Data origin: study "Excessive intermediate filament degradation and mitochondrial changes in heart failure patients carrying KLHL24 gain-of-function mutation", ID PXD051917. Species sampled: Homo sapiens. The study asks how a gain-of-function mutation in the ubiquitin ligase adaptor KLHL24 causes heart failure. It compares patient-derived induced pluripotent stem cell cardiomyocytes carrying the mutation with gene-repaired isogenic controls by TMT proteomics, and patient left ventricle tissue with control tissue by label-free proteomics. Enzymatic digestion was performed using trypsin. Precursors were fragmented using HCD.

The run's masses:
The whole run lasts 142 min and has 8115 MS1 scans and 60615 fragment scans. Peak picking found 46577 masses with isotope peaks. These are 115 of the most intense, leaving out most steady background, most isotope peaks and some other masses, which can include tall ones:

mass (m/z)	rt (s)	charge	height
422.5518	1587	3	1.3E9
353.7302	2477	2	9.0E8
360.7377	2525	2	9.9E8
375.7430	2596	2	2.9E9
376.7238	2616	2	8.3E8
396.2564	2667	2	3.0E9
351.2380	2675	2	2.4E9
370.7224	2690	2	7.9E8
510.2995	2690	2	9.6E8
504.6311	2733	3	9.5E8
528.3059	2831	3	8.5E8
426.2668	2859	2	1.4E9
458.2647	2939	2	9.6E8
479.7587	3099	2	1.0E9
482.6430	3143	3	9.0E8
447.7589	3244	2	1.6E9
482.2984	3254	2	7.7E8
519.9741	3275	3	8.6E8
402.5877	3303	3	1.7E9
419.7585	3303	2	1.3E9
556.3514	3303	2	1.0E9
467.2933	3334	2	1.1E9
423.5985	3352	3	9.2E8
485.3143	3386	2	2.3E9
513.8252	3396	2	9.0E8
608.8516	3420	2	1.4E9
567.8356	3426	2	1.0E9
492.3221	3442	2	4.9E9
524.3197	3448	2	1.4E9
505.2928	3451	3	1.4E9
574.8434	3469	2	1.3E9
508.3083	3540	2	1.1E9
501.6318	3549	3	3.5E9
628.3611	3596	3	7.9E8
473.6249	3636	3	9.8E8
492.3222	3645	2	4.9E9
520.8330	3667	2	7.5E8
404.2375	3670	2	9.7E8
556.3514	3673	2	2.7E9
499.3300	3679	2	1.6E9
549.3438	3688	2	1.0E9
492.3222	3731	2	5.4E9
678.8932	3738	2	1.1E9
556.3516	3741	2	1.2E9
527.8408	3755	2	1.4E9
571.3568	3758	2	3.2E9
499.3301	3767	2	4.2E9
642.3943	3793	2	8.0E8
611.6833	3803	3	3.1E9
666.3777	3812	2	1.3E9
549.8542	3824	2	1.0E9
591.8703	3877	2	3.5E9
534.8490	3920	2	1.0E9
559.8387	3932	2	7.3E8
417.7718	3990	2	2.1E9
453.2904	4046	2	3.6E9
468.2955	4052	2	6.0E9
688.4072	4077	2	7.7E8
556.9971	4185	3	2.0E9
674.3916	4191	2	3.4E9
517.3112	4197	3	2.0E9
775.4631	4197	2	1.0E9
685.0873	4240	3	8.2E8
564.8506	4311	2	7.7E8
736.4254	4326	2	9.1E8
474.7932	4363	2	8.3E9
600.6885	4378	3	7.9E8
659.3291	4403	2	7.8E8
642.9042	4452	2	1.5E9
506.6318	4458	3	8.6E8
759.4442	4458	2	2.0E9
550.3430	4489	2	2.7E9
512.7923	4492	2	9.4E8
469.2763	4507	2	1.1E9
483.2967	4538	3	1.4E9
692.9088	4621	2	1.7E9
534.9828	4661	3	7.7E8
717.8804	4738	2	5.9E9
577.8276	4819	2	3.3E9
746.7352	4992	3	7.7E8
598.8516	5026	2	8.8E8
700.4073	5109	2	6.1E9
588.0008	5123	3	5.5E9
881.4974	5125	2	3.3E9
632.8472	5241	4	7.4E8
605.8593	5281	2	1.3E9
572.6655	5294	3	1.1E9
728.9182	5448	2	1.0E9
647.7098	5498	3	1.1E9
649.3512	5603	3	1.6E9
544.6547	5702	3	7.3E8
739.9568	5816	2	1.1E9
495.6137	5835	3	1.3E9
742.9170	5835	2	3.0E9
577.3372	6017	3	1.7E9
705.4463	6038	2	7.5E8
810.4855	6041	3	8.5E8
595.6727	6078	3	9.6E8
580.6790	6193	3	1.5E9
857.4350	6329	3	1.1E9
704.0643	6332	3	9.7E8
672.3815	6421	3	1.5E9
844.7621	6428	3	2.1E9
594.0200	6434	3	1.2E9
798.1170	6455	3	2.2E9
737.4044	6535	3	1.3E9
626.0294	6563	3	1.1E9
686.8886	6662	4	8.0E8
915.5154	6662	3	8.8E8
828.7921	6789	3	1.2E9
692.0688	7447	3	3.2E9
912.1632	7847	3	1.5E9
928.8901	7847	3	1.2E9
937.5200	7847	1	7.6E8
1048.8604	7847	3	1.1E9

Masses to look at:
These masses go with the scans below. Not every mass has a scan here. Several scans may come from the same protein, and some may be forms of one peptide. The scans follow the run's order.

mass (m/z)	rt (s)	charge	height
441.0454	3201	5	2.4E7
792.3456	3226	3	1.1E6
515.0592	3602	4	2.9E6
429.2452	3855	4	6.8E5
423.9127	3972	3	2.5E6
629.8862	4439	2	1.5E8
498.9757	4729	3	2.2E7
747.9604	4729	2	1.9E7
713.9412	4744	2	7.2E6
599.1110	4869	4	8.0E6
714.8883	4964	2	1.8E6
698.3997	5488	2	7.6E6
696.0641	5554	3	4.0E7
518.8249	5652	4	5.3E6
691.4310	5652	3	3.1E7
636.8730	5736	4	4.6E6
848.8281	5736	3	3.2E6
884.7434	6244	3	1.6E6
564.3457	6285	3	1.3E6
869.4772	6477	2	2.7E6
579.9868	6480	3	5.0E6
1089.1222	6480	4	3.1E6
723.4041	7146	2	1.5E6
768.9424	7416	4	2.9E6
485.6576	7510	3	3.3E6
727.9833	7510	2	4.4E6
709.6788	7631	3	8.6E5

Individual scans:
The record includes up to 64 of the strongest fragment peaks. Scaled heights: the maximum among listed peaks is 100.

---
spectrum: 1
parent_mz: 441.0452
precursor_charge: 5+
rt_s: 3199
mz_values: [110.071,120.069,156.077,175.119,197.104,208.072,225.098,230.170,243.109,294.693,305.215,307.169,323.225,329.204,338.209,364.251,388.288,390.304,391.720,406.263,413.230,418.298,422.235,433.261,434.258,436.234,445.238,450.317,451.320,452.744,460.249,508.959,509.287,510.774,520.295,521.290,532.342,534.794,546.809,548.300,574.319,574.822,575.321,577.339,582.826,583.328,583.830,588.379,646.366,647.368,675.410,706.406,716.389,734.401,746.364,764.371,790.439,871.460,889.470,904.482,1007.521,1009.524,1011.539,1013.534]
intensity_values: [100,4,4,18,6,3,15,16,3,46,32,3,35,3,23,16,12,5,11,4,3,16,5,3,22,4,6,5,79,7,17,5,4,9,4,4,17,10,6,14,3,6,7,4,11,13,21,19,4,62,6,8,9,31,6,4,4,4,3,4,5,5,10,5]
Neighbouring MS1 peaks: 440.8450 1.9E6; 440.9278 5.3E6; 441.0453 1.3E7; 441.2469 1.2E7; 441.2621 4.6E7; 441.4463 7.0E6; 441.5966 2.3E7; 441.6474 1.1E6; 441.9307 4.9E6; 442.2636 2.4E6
Candidate: unidentified

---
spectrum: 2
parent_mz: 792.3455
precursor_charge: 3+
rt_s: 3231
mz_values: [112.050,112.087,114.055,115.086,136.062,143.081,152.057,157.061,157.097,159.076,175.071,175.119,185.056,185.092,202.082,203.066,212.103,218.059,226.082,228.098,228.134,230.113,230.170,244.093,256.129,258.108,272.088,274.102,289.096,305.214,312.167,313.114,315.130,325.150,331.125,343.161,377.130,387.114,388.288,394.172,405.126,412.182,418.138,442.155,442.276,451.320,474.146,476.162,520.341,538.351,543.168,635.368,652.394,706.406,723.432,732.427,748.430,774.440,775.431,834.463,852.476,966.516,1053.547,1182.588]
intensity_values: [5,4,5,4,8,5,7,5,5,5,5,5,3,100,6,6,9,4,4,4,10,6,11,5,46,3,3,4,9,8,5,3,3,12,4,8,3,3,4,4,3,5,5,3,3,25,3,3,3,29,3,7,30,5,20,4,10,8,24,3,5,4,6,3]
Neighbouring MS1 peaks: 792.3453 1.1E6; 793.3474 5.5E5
Candidate: (+42.01)-AAASSSDSDAC(+57.02)GAESNEANSK(+304.21)
Match probability: 99%
Fragment matches:
185.092 b2
256.129 b3
652.394 y3
538.351 y2
451.320 y1
723.432 y4
325.150 b4-H2O
228.134 a3
289.096 internal-AC(+57.02)G
212.103 internal-AAS-H2O
305.214 cleaved tag
343.161 b4
635.368 y3-NH3
202.082 internal-SN
203.066 internal-SD
230.113 internal-AAS
1053.547 y7
412.182 b5-H2O
244.093 internal-NE
114.055 b1
157.061 internal-SS-H2O
157.097 a2
143.081 internal-AA
852.476 y5
159.076 internal-AS
706.406 y4-NH3
418.138 internal-C(+57.02)GAE
175.071 internal-SS
226.082 internal-NE-H2O
331.125 internal-ESN
218.059 internal-C(+57.02)G
274.102 internal-SDA
115.086 internal-AA-CO
966.516 y6
377.130 internal-SSSD
834.463 y5-H2O
313.114 internal-ESN-H2O
185.056 internal-SD-H2O
405.126 internal-SDSD
1182.588 y8
315.130 internal-NEA
258.108 internal-GAE
520.341 y2-H2O

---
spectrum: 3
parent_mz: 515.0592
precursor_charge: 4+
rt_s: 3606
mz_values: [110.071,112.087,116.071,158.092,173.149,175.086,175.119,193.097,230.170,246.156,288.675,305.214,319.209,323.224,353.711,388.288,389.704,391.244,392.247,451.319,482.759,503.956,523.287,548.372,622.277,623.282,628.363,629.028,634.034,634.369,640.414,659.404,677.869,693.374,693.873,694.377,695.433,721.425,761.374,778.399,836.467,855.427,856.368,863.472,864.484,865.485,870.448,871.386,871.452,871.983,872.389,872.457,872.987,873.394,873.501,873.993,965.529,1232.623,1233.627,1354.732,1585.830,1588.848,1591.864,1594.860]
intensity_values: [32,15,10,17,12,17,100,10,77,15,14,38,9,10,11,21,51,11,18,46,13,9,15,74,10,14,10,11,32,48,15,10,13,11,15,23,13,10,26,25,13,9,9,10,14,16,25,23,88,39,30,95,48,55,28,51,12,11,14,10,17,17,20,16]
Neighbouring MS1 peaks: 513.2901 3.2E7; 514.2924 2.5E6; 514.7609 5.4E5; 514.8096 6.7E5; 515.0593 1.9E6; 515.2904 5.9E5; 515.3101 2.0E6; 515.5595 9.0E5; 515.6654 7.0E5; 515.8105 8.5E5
Candidate: (+304.21)-RDSDLGK(+304.21)EPK(+304.21)
Match probability: 90%
Fragment matches:
548.372 y2
389.704 b4++
451.319 y1
305.214 cleaved tag
761.374 b4-NH3
778.399 b4
112.087 imm(R-NH3)
640.414 y6++
288.675 b2++
659.404 y3-H2O
503.956 b8+++

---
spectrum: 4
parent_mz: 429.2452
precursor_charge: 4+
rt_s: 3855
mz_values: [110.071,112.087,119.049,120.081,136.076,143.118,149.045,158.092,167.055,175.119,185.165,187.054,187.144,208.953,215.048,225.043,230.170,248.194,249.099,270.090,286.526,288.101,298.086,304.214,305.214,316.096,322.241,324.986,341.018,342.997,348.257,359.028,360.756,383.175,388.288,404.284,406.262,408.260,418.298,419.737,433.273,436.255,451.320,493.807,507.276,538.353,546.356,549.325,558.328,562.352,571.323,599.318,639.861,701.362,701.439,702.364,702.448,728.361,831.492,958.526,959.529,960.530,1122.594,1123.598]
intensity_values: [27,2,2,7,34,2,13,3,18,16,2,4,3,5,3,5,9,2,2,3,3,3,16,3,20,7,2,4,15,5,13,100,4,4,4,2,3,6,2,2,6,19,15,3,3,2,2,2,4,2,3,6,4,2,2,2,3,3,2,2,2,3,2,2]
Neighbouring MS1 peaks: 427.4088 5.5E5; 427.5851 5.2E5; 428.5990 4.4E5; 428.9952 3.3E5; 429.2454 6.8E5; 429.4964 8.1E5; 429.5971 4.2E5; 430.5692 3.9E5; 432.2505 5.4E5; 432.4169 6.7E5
Candidate: (+304.21)-MYEEHLK(+304.21)R
Match probability: 99%
Fragment matches:
136.076 imm(Y)
110.071 imm(H)
305.214 cleaved tag
436.255 b1
175.119 y1
408.260 a1
599.318 b2
558.328 y6++
639.861 y7++
360.756 y3++
304.214 y2++
493.807 y5++
158.092 y1-NH3
286.526 y4+++
571.323 a2
728.361 b3
112.087 imm(R-NH3)
549.325 y6-H2O++

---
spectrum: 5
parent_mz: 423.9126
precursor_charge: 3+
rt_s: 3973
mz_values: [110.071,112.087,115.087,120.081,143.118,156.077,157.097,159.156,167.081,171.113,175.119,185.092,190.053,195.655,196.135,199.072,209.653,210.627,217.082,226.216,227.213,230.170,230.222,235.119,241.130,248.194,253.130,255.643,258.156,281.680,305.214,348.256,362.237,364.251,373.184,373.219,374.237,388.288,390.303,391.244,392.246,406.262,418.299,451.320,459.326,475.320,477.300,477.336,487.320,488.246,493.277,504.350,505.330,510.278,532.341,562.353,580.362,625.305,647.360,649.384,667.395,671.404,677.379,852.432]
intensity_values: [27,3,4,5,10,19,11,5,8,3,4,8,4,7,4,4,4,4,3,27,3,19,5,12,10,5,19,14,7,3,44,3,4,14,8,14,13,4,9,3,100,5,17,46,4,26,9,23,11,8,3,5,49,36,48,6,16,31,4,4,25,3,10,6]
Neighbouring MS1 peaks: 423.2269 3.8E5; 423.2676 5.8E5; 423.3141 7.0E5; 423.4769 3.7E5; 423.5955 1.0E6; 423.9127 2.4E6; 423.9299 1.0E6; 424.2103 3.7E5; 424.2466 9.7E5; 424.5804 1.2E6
Candidate: (+304.21)-LGGLDTRPH
Match probability: 99%
Fragment matches:
532.341 b3
305.214 cleaved tag
510.278 y4
625.305 y5
110.071 imm(H)
475.320 b2
253.130 y2
156.077 y1
418.299 b1
255.643 y4++
235.119 y2-H2O
390.303 a1
373.184 internal-DTR
852.432 y8
504.350 a3
112.087 imm(R-NH3)

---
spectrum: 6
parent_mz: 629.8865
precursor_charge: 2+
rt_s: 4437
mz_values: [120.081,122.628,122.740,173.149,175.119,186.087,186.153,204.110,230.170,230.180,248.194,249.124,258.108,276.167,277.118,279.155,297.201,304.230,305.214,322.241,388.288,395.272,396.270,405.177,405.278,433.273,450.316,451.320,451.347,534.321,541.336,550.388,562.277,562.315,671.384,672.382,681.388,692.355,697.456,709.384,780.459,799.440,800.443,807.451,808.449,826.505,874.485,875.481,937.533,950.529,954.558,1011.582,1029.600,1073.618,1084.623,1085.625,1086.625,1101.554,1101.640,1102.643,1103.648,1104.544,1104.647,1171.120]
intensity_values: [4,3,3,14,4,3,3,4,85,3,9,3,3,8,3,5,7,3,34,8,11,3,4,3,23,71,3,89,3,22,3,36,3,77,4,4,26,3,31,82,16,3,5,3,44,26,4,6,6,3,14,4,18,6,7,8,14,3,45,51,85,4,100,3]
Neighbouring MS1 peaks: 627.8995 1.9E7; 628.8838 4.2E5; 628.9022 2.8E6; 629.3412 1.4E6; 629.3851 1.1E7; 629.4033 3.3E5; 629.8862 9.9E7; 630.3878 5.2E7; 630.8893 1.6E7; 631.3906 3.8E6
Candidate: unknown

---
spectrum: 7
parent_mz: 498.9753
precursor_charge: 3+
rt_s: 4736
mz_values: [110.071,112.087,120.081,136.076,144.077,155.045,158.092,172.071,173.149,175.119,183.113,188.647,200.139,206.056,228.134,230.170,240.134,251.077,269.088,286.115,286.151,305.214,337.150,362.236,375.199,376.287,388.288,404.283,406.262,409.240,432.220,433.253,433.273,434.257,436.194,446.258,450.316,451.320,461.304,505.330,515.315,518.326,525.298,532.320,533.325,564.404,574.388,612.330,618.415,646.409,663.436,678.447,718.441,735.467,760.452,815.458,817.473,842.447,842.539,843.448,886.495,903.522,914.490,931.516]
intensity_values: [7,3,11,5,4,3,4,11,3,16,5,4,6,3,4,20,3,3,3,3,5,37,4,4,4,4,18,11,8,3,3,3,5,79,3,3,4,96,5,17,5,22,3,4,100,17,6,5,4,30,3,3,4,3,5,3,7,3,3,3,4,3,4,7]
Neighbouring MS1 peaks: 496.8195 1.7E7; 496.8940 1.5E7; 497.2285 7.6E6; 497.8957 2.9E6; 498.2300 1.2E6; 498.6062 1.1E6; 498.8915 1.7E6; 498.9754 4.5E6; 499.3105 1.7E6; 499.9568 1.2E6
Candidate: (+304.21)-EVINGNIK(+304.21)
Match probability: 99%
Fragment matches:
533.325 b2
451.320 y1
434.257 b1
305.214 cleaved tag
646.409 b3
505.330 a2
564.404 y2
172.071 internal-NG
406.262 a1
817.473 b5
931.516 b6
200.139 internal-IN-CO
760.452 b4
515.315 b2-H2O
914.490 b6-NH3
718.441 y4-NH3
618.415 a3
228.134 internal-IN
144.077 internal-NG-CO
735.467 y4
286.115 internal-NGN
678.447 y3
903.522 a6

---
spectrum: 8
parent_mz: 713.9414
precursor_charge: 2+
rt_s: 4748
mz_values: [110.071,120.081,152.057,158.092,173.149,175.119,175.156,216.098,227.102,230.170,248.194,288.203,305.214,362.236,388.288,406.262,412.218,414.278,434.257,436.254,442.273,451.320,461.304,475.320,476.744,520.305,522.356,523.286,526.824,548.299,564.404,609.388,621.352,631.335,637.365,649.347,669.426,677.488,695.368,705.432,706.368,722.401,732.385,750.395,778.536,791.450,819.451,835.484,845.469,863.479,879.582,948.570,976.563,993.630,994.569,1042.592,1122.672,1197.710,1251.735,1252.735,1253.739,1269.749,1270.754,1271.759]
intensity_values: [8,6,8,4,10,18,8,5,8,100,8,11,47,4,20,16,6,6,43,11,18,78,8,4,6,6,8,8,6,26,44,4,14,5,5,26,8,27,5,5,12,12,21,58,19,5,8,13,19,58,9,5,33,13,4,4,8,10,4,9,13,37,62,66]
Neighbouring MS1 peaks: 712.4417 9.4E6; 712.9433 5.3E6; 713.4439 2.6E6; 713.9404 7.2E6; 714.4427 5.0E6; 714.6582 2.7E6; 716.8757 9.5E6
Candidate: (+304.21)-ENTTLLK(+304.21)
Match probability: 99%
Fragment matches:
451.320 y1
863.479 b5
750.395 b4
305.214 cleaved tag
564.404 y2
434.257 b1
976.563 b6
677.488 y3
548.299 b2
649.347 b3
732.385 b4-H2O
845.469 b5-H2O
778.536 y4
406.262 a1
621.352 a3
993.630 y6
835.484 a5
722.401 a4
879.582 y5
520.305 a2
631.335 b3-H2O
948.570 a6
216.098 internal-NT
705.432 precursor-NH3++

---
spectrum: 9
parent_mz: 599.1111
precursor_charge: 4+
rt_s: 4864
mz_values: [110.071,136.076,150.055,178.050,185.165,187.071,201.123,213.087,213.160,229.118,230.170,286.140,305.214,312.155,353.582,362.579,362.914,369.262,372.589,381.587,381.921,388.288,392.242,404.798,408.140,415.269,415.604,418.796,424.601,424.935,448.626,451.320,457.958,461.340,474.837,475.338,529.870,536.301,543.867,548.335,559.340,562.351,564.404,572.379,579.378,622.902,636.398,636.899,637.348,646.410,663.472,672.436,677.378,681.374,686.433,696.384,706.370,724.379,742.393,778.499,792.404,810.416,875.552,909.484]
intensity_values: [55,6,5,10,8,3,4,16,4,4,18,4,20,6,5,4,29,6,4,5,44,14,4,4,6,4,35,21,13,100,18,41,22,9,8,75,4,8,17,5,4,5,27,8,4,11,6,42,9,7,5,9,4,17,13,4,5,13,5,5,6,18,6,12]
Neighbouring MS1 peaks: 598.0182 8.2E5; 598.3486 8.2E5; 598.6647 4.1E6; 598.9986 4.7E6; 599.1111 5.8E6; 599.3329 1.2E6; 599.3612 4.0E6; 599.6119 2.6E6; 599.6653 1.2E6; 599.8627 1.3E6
Candidate: (+304.21)-K(+304.21)VLHGEVIVEK(+304.21)DD
Match probability: 99%
Fragment matches:
424.935 b6+++
475.338 b3++
110.071 imm(H)
381.921 b5+++
636.899 b6++
362.914 b4+++
457.958 b7+++
418.796 b2++
305.214 cleaved tag
810.416 y4
681.374 y3
543.867 b4++
686.433 b7++
909.484 y5
572.379 b5++
185.165 internal-VL-CO
792.404 y4-H2O
369.262 b1++
562.351 internal-EK(+304.21)
548.335 internal-K(+304.21)D
229.118 internal-EV
677.378 internal-EK(+304.21)D
213.160 internal-VL
286.140 internal-GEV
201.123 internal-EV-CO
187.071 internal-GE

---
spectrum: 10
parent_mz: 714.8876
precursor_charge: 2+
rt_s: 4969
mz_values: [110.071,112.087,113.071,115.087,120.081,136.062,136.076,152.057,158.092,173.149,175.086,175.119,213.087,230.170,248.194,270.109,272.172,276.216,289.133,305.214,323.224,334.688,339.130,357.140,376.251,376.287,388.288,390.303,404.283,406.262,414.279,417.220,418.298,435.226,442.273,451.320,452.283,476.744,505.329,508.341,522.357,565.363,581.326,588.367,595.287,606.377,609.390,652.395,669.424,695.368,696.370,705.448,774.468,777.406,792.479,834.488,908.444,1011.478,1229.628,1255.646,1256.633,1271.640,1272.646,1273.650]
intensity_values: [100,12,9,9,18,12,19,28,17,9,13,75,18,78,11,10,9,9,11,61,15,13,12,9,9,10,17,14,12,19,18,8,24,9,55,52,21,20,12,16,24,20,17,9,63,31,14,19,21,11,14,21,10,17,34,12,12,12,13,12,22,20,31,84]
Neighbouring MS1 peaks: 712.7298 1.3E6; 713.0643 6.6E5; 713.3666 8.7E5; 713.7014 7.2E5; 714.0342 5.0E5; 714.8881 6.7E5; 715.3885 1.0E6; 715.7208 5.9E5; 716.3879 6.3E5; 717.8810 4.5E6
Candidate: (+304.21)-ITSLDTSTMR
Match probability: 90%
Fragment matches:
175.119 y1
595.287 y5
305.214 cleaved tag
606.377 b3
418.298 b1
158.092 y1-NH3
390.303 a1
1011.478 y9
834.488 b5
112.087 imm(R-NH3)
289.133 y2-NH3
588.367 b3-H2O

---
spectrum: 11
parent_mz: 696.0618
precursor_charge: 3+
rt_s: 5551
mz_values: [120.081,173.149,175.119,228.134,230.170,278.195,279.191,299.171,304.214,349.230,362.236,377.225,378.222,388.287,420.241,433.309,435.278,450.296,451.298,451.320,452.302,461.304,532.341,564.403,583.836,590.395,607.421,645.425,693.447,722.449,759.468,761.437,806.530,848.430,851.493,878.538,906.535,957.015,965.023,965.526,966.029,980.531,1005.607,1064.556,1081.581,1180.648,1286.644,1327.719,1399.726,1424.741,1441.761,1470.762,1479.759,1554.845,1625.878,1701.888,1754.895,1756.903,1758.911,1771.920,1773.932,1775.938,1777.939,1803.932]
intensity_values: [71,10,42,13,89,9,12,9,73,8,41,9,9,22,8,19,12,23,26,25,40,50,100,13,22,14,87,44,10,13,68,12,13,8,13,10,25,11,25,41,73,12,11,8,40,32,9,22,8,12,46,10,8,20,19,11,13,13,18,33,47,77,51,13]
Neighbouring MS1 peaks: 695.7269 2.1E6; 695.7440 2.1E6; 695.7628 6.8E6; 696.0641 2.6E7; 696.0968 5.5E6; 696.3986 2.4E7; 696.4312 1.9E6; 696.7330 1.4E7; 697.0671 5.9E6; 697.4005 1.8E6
Candidate: (+304.21)-GVAINFVTEEDK(+304.21)R
Match probability: 99%
Fragment matches:
532.341 b3
607.421 y2
304.214 y2++
120.081 imm(F)
759.468 b5
461.304 b2
1441.761 y9
645.425 b4
175.119 y1
362.236 b1
1081.581 y6
1180.648 y7
906.535 b6
1327.719 y8
1554.845 y10
433.309 a2
1625.878 y11
590.395 y2-NH3
228.134 internal-IN
851.493 y4
722.449 y3
1424.741 y9-NH3
980.531 y5
1005.607 b7
878.538 a6
299.171 internal-AIN
1479.759 b11
1064.556 y6-NH3

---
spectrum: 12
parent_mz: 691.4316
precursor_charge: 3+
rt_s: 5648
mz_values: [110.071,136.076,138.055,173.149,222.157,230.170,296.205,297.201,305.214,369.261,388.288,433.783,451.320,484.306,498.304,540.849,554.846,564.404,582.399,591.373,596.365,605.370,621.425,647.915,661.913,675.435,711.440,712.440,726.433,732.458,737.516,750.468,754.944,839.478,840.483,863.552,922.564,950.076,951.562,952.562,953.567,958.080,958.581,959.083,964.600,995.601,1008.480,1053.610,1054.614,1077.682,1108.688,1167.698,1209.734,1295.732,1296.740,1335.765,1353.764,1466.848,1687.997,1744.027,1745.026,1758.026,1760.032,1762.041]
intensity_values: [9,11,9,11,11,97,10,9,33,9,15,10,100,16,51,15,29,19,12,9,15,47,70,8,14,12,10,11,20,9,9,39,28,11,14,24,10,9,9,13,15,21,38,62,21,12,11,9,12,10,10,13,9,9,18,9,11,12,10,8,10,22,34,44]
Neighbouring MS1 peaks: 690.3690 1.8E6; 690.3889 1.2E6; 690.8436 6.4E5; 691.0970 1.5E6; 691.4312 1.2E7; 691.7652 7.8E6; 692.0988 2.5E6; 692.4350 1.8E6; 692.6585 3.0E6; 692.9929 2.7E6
Candidate: (+304.21)-K(+304.21)EELTLEGIK(+304.21)
Match probability: 99%
Fragment matches:
451.320 y1
621.425 y3
498.304 b3++
605.370 b5++
750.468 y4
305.214 cleaved tag
554.846 b4++
754.944 b8++
863.552 y5
964.600 y6
726.433 b7++
564.404 y2
596.365 b5-H2O++
661.913 b6++
995.601 b3
433.783 b2++
1077.682 y7
1108.688 b4
737.516 b1
1209.734 b5
732.458 y4-H2O
1335.765 y9
369.261 b1++

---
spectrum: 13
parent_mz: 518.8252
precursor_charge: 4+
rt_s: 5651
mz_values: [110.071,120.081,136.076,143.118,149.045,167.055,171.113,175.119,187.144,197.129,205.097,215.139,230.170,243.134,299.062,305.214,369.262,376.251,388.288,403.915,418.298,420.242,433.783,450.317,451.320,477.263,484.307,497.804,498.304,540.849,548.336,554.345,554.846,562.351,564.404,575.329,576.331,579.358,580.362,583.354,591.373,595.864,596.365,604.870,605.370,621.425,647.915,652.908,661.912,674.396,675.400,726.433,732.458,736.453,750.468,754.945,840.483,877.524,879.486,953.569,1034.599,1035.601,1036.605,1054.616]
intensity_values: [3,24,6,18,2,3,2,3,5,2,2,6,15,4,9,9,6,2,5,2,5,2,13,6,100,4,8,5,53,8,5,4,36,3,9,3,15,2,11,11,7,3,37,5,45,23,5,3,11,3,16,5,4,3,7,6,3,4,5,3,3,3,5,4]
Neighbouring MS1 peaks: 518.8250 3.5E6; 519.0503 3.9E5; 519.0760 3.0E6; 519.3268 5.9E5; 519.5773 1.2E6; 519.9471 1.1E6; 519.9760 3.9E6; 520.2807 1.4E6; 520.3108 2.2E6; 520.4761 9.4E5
Same neutral mass as scan 12, at another charge and at about the same time. The peaks in common include scan 12's b5++, b6++, b7++, b8++, y1, y2, y3 and y4.
Candidate: (+304.21)-K(+304.21)EELTLEGIK(+304.21)
Match probability: 99%
Fragment matches:
451.320 y1
498.304 b3++
605.370 b5++
596.365 b5-H2O++
554.846 b4++
621.425 y3
143.118 internal-GI-CO
433.783 b2++
661.912 b6++
564.404 y2
305.214 cleaved tag
750.468 y4
369.262 b1++
754.945 b8++
215.139 internal-LT
187.144 internal-LT-CO
726.433 b7++
732.458 y4-H2O
243.134 internal-EL
652.908 b6-H2O++
171.113 internal-GI
197.129 internal-LT-H2O

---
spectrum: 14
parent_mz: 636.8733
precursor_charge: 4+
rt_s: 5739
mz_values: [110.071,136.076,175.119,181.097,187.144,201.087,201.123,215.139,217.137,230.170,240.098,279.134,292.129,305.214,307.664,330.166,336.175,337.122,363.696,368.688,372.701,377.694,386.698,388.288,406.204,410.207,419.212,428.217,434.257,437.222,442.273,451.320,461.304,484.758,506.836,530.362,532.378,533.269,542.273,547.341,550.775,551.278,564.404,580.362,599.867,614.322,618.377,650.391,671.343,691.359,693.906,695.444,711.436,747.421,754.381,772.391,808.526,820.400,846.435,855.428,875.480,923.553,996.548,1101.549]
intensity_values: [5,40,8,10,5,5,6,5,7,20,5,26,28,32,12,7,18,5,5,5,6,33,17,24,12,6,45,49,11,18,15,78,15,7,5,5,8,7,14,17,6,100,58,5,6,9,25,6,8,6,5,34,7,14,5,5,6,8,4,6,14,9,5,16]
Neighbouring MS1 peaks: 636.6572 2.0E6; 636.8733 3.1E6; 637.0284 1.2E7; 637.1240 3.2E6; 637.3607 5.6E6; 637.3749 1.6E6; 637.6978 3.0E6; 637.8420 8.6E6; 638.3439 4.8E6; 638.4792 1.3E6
Candidate: (+304.21)-ELAEQLGLSTGEK(+304.21)EK(+304.21)
Match probability: 99%
Fragment matches:
451.320 y1
305.214 cleaved tag
618.377 b3
547.341 b2
875.480 b5
747.421 b4
434.257 b1
599.867 y5++
650.391 y6++
580.362 y2
693.906 y7++
506.836 y3++

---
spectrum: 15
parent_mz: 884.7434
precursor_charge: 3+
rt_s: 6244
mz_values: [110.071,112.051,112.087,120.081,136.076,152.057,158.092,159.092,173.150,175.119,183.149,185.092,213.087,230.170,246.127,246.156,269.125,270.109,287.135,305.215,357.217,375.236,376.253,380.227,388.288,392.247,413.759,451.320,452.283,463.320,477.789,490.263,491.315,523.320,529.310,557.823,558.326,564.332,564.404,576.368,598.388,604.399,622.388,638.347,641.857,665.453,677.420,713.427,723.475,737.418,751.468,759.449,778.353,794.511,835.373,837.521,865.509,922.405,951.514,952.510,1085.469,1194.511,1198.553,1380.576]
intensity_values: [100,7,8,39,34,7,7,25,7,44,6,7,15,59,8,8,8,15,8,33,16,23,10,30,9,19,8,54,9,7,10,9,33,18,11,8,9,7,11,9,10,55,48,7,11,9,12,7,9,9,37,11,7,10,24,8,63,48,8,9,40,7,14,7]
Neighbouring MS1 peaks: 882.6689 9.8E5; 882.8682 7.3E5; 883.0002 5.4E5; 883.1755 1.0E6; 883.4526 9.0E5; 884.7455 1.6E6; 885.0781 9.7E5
Candidate: (+304.21)-SVLFNPDGC(+57.02)C(+57.02)LYSGC(+57.02)QDSLR
Match probability: 99%
Fragment matches:
865.509 b5
604.399 b3
922.405 y8
175.119 y1
1085.469 y9
120.081 imm(F)
751.468 b4
136.076 imm(Y)
305.215 cleaved tag
491.315 b2
835.373 y7
375.236 y3
392.247 b1
270.109 internal-PDG
213.087 internal-PD
1198.553 y10
723.475 a4
490.263 y4
837.521 a5
112.087 imm(R-NH3)
158.092 y1-NH3
463.320 a2
778.353 y6
185.092 internal-PD-CO

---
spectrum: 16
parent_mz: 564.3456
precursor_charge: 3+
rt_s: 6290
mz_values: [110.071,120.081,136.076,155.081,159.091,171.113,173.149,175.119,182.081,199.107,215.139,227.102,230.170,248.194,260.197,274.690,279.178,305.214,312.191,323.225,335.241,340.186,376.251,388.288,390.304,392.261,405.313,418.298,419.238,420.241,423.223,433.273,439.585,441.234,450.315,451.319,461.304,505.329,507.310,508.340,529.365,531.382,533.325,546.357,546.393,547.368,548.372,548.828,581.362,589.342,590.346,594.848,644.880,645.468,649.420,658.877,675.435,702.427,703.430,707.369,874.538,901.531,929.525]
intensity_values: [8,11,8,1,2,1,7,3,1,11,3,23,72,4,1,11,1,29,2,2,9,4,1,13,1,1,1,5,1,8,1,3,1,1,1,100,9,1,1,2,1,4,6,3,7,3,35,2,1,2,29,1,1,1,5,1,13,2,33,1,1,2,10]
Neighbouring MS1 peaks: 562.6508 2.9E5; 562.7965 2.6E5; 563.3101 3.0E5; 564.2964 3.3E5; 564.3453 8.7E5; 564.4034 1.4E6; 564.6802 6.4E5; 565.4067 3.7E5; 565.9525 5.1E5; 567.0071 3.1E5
Candidate: (+304.21)-DIGLPEITPK(+304.21)
Match probability: 99%
Fragment matches:
451.319 y1
548.372 y2
703.430 b4
305.214 cleaved tag
590.346 b3
227.102 internal-PE
675.435 a4
199.107 internal-TP
274.690 y2++
929.525 b6
420.241 b1
533.325 b2
649.420 y3
340.186 internal-LPE
215.139 internal-IT
901.531 a6
312.191 internal-ITP
441.234 internal-PEIT
171.113 internal-IG
505.329 a2

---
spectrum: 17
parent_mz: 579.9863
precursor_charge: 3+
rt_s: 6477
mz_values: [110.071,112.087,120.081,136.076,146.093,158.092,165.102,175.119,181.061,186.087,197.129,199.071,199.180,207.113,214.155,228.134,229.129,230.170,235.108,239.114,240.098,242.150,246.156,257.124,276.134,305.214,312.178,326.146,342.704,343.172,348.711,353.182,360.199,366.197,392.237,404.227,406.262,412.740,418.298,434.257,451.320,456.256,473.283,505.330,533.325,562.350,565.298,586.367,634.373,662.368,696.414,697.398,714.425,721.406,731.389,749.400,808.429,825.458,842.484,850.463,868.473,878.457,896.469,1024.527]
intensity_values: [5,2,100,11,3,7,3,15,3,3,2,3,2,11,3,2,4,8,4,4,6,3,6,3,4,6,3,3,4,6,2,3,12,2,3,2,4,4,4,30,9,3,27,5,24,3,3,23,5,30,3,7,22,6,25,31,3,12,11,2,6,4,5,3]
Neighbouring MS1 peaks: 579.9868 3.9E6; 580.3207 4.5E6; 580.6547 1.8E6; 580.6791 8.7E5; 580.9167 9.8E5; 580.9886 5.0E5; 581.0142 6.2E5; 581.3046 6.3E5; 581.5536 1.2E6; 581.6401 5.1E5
Candidate: (+304.21)-EVESFQQLLNAR
Match probability: 99%
Fragment matches:
120.081 imm(F)
749.400 b4
434.257 b1
662.368 b3
473.283 y4
731.389 b4-H2O
533.325 b2
586.367 y5
714.425 y6
175.119 y1
825.458 y7-NH3
360.199 y3
207.113 internal-SF-CO
842.484 y7
697.398 y6-NH3
158.092 y1-NH3
868.473 a5
343.172 y3-NH3
305.214 cleaved tag
721.406 a4
246.156 y2
505.330 a2
896.469 b5
634.373 a3
276.134 internal-FQ
406.262 a1
878.457 b5-H2O
235.108 internal-SF
229.129 y2-NH3
257.124 internal-QQ
214.155 internal-QL-CO
456.256 y4-NH3
242.150 internal-QL
186.087 internal-NA
1024.527 b6
228.134 internal-LN
112.087 imm(R-NH3)

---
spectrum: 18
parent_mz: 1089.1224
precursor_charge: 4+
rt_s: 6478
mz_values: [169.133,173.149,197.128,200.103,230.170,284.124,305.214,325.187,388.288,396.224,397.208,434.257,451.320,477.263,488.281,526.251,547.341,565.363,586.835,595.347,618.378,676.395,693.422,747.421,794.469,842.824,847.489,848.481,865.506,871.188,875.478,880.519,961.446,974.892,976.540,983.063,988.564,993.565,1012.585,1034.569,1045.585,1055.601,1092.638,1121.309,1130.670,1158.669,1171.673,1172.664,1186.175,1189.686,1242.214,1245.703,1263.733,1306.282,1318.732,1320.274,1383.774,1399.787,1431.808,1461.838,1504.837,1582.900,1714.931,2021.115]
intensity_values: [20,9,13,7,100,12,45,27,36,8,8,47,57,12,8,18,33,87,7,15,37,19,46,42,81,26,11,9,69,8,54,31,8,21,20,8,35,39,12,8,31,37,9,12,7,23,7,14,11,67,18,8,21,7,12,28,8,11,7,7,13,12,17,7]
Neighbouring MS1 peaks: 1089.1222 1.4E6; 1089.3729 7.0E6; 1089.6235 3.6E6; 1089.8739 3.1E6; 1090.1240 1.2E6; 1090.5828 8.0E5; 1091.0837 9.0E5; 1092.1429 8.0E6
Relative to scan 14, this peptide measures about 1809.00 Da heavier. The peaks in common include that scan's b1, b2, b3, b4, b5 and y1.
Candidate: (+304.21)-ELAEQLGLSTGEK(+304.21)EK(+304.21)LPGELEPVQATQNK(+304.21)
Match probability: 99%
Fragment matches:
565.363 y2
794.469 y4
865.506 y5
1189.686 y8
451.320 y1
875.478 b5
434.257 b1
693.422 y3
305.214 cleaved tag
747.421 b4
993.565 y6
1055.601 b21+++
618.378 b3
988.564 b6
547.341 b2
880.519 b16+++
1045.585 b7
1320.274 b16++
325.187 internal-PVQ
842.824 b15+++
1158.669 b8
1263.733 b15++
974.892 b19+++
169.133 internal-PV-CO
976.540 y6-NH3
676.395 y3-NH3
526.251 internal-PGELE
1714.931 y13
595.347 y8++
1172.664 y8-NH3
197.128 internal-PV
1318.732 y9
284.124 internal-PGE
1582.900 b21++
1012.585 b20+++
847.489 y5-H2O
1186.175 y16-H2O++
1092.638 y7
848.481 y5-NH3
983.063 b13++
396.224 internal-PVQA
488.281 y6-H2O++
397.208 internal-LPGE
1245.703 b9
586.835 y8-NH3++
1171.673 y8-H2O
1461.838 b19++
200.103 internal-QA
1431.808 y10
1130.670 y15++

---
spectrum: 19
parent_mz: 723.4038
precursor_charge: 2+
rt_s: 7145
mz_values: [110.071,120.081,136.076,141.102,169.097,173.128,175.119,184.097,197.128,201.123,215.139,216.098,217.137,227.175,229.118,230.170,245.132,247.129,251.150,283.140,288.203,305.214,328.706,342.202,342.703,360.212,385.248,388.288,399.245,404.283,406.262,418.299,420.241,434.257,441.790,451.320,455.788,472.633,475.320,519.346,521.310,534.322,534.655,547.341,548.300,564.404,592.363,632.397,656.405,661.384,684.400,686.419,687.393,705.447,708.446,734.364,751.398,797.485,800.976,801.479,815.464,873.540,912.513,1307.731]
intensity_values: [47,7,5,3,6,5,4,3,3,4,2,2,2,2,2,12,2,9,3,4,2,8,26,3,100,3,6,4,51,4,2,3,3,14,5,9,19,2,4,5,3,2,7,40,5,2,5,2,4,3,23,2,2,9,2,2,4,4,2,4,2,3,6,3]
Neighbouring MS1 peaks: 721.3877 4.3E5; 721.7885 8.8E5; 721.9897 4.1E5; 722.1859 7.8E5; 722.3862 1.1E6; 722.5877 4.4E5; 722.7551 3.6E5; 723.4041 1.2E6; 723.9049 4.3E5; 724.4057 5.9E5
Candidate: (+304.21)-ELHLLMASLD
Match probability: 85%
Fragment matches:
110.071 imm(H)
547.341 b2
684.400 b3
455.788 b5++
434.257 b1
247.129 y2
305.214 cleaved tag
519.346 a2
797.485 b4
656.405 a3
521.310 b6++
229.118 y2-H2O
406.262 a1

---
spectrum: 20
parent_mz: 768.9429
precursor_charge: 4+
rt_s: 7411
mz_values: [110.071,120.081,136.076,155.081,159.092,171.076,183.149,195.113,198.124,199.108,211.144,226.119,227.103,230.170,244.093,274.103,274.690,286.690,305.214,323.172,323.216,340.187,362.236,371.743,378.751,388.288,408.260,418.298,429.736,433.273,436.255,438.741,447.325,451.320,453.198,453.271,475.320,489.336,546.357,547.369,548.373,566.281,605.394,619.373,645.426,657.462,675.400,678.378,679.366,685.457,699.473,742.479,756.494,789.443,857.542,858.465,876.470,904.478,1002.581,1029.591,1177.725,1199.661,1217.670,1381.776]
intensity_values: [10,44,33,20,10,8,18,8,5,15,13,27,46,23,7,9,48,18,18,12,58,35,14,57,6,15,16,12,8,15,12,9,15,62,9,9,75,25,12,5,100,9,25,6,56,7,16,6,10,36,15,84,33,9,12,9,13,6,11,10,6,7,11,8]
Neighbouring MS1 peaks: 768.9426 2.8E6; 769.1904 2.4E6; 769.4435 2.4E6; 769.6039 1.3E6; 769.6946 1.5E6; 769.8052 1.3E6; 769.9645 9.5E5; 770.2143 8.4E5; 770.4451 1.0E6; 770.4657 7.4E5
Candidate: (+304.21)-GIPLATGDTSPEPELLPGAPLPPPK(+304.21)
Match probability: 99%
Fragment matches:
548.373 y2
742.479 y4
475.320 b2
451.320 y1
323.216 y3++
371.743 y4++
645.426 y3
274.690 y2++
227.103 internal-PE
685.457 b4
340.187 internal-PEL
756.494 b5
226.119 internal-PGA
155.081 internal-PG
305.214 cleaved tag
183.149 internal-IP-CO
199.108 internal-PE-CO
447.325 a2
362.236 b1
211.144 internal-IP
436.255 internal-PGAPL
857.542 b6
323.172 internal-PGAP
1217.670 b10
1029.591 b8
679.366 internal-PEPELL
453.198 internal-PEPE
453.271 internal-PELL
274.103 internal-TGD
566.281 internal-PEPEL
195.113 internal-PP
1199.661 b10-H2O
657.462 a4
1177.725 y9

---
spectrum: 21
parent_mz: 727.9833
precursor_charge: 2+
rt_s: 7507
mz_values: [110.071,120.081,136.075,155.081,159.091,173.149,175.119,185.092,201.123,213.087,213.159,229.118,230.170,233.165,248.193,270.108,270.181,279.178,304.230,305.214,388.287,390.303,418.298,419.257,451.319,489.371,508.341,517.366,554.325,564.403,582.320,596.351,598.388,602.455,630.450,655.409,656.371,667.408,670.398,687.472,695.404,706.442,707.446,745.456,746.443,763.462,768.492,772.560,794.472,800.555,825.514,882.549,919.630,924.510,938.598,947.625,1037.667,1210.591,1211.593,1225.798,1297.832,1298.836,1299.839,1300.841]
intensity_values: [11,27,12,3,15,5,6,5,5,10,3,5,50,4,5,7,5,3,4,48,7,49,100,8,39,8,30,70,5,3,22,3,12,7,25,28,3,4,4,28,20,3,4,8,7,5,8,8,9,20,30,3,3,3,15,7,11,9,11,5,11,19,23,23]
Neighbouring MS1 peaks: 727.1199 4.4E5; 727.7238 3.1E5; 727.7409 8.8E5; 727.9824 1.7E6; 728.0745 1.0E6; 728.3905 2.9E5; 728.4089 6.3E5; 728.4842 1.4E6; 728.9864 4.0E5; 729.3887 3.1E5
Candidate: (+304.21)-IVIGLFGK(+304.21)
Match probability: 99%
Fragment matches:
418.298 b1
517.366 b2
390.303 a1
305.214 cleaved tag
451.319 y1
825.514 y5
508.341 y2
687.472 b4
655.409 y3
120.081 imm(F)
630.450 b3
800.555 b5
938.598 y6
1037.667 y7
768.492 y4
489.371 a2
772.560 a5
602.455 a3
947.625 b6
270.181 internal-VIG
919.630 a6
213.159 internal-VI
Likely co-fragmented peptide: (+304.21)-NYIVEDGDIIFFK(+304.21)/3 at m/z 727.74, with b2 582.320, y2 598.388, b3 695.404, y3 745.456, b4 794.472, b8 1210.591

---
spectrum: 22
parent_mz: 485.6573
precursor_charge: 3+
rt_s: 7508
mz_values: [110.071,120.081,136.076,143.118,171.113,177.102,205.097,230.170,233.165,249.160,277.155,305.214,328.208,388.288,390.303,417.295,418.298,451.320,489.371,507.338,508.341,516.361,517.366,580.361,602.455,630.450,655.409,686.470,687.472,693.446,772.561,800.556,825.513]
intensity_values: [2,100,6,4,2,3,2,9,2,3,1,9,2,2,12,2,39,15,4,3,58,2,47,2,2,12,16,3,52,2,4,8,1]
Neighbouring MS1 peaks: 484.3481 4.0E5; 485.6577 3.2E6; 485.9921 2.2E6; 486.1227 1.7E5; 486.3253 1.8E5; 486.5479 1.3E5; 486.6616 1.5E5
The same neutral mass as scan 21, in a different charge state and at about the same time. The peaks in common include that scan's b2, b3, b4, b5, y1, y2, y3 and y5.
Candidate: (+304.21)-IVIGLFGK(+304.21)
Match probability: 99%
Fragment matches:
120.081 imm(F)
508.341 y2
687.472 b4
517.366 b2
418.298 b1
655.409 y3
451.320 y1
630.450 b3
390.303 a1
305.214 cleaved tag
800.556 b5
772.561 a5
143.118 internal-IG-CO
489.371 a2
177.102 internal-FG-CO
205.097 internal-FG
602.455 a3
328.208 y3++
171.113 internal-IG
825.513 y5

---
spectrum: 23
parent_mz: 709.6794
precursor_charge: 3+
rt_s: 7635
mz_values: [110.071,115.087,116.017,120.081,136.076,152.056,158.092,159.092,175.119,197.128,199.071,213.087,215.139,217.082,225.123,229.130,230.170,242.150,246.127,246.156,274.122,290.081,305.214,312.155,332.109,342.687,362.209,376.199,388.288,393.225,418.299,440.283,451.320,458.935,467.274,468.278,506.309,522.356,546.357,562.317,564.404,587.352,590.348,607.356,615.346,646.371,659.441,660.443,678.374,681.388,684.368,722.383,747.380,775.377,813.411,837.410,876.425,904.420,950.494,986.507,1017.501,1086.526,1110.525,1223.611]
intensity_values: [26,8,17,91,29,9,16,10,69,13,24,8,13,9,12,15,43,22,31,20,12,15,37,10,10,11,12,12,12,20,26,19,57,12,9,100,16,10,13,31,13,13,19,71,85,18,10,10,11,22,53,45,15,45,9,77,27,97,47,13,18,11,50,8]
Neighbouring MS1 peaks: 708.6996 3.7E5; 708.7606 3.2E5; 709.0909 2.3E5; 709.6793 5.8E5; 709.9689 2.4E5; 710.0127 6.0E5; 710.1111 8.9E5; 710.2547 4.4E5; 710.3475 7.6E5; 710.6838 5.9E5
Candidate: (+304.21)-YFC(+57.02)ELC(+57.02)LDDTLFAR
Match probability: 99%
Fragment matches:
468.278 b1
904.420 b4
120.081 imm(F)
615.346 b2
837.410 y7
607.356 y5
175.119 y1
1110.525 y9
950.494 y8
722.383 y6
775.377 b3
305.214 cleaved tag
246.127 internal-LC(+57.02)-CO
136.076 imm(Y)
876.425 a4
199.071 internal-DT-H2O
393.225 y3
246.156 y2
440.283 a1
1017.501 b5
158.092 y1-NH3
506.309 y4
290.081 internal-C(+57.02)E
229.130 y2-NH3
747.380 a3
587.352 a2
215.139 internal-TL
197.128 internal-TL-H2O
376.199 y3-NH3
362.209 internal-TLF
274.122 internal-LC(+57.02)
332.109 internal-DDT
217.082 internal-DT
1223.611 y10

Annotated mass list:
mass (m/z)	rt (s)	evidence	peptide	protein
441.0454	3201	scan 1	unassigned	-
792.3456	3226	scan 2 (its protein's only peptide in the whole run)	(+42.01)-AAASSSDSDAC(+57.02)GAESNEANSK(+304.21)	BBS1 (rests on one peptide)
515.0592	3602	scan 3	(+304.21)-RDSDLGK(+304.21)EPK(+304.21)	LMOD1
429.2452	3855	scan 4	(+304.21)-MYEEHLK(+304.21)R	ERH
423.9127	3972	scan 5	(+304.21)-LGGLDTRPH	VPS52
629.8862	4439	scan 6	unassigned	-
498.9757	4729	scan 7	(+304.21)-EVINGNIK(+304.21)	EIF3G
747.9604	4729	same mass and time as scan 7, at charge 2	(+304.21)-EVINGNIK(+304.21)	EIF3G
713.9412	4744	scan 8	(+304.21)-ENTTLLK(+304.21)	LMOD1
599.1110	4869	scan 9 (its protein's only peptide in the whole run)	(+304.21)-K(+304.21)VLHGEVIVEK(+304.21)DD	HACD1 (rests on one peptide)
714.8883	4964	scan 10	(+304.21)-ITSLDTSTMR	NCOA2
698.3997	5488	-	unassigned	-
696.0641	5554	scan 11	(+304.21)-GVAINFVTEEDK(+304.21)R	EIF4A2
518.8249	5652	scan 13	(+304.21)-K(+304.21)EELTLEGIK(+304.21)	EIF4A2
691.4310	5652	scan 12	(+304.21)-K(+304.21)EELTLEGIK(+304.21)	EIF4A2
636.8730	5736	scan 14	(+304.21)-ELAEQLGLSTGEK(+304.21)EK(+304.21)	EIF3G
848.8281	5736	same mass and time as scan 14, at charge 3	(+304.21)-ELAEQLGLSTGEK(+304.21)EK(+304.21)	EIF3G
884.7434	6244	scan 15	(+304.21)-SVLFNPDGC(+57.02)C(+57.02)LYSGC(+57.02)QDSLR	KATNB1
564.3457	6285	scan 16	(+304.21)-DIGLPEITPK(+304.21)	NCOA2
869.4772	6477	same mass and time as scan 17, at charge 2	(+304.21)-EVESFQQLLNAR	VPS52
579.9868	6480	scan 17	(+304.21)-EVESFQQLLNAR	VPS52
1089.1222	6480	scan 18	(+304.21)-ELAEQLGLSTGEK(+304.21)EK(+304.21)LPGELEPVQATQNK(+304.21)	EIF3G
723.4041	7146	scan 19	(+304.21)-ELHLLMASLD	KATNB1
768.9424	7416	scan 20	(+304.21)-GIPLATGDTSPEPELLPGAPLPPPK(+304.21)	EIF3G
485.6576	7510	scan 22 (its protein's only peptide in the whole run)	(+304.21)-IVIGLFGK(+304.21)	PPIC (rests on one peptide)
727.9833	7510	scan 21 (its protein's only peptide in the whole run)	(+304.21)-IVIGLFGK(+304.21)	PPIC (rests on one peptide)
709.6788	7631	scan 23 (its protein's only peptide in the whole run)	(+304.21)-YFC(+57.02)ELC(+57.02)LDDTLFAR	RASAL2 (rests on one peptide)

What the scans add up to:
- Scans 3 and 8: 2 peptides of Leiomodin-1 (LMOD1, P29536). These scans cover residues 117-126 and 443-449 of its 600 residues.
- Scans 5 and 17: 2 peptides of Vacuolar protein sorting-associated protein 52 homolog (VPS52, Q8N1B4). These scans cover residues 499-507 and 585-596 of its 723 residues.
- Scans 7, 14, 18 and 20: 4 peptides of Eukaryotic translation initiation factor 3 subunit G (EIF3G, O75821). These scans cover residues 33-65 and 181-209 of its 320 residues.
- Scans 10 and 16: 2 peptides of Nuclear receptor coactivator 2 (NCOA2, Q15596). These scans cover residues 280-289 and 756-765 of its 1464 residues.
- Scans 11, 12 and 13: 2 peptides of Eukaryotic initiation factor 4A-II (EIF4A2, Q14240). These scans cover residues 239-248 and 371-383 of its 407 residues.
- Scans 15 and 19: 2 peptides of Katanin p80 WD40 repeat-containing subunit B1 (KATNB1, Q9BVA0). These scans cover residues 236-255 and 646-655 of its 655 residues.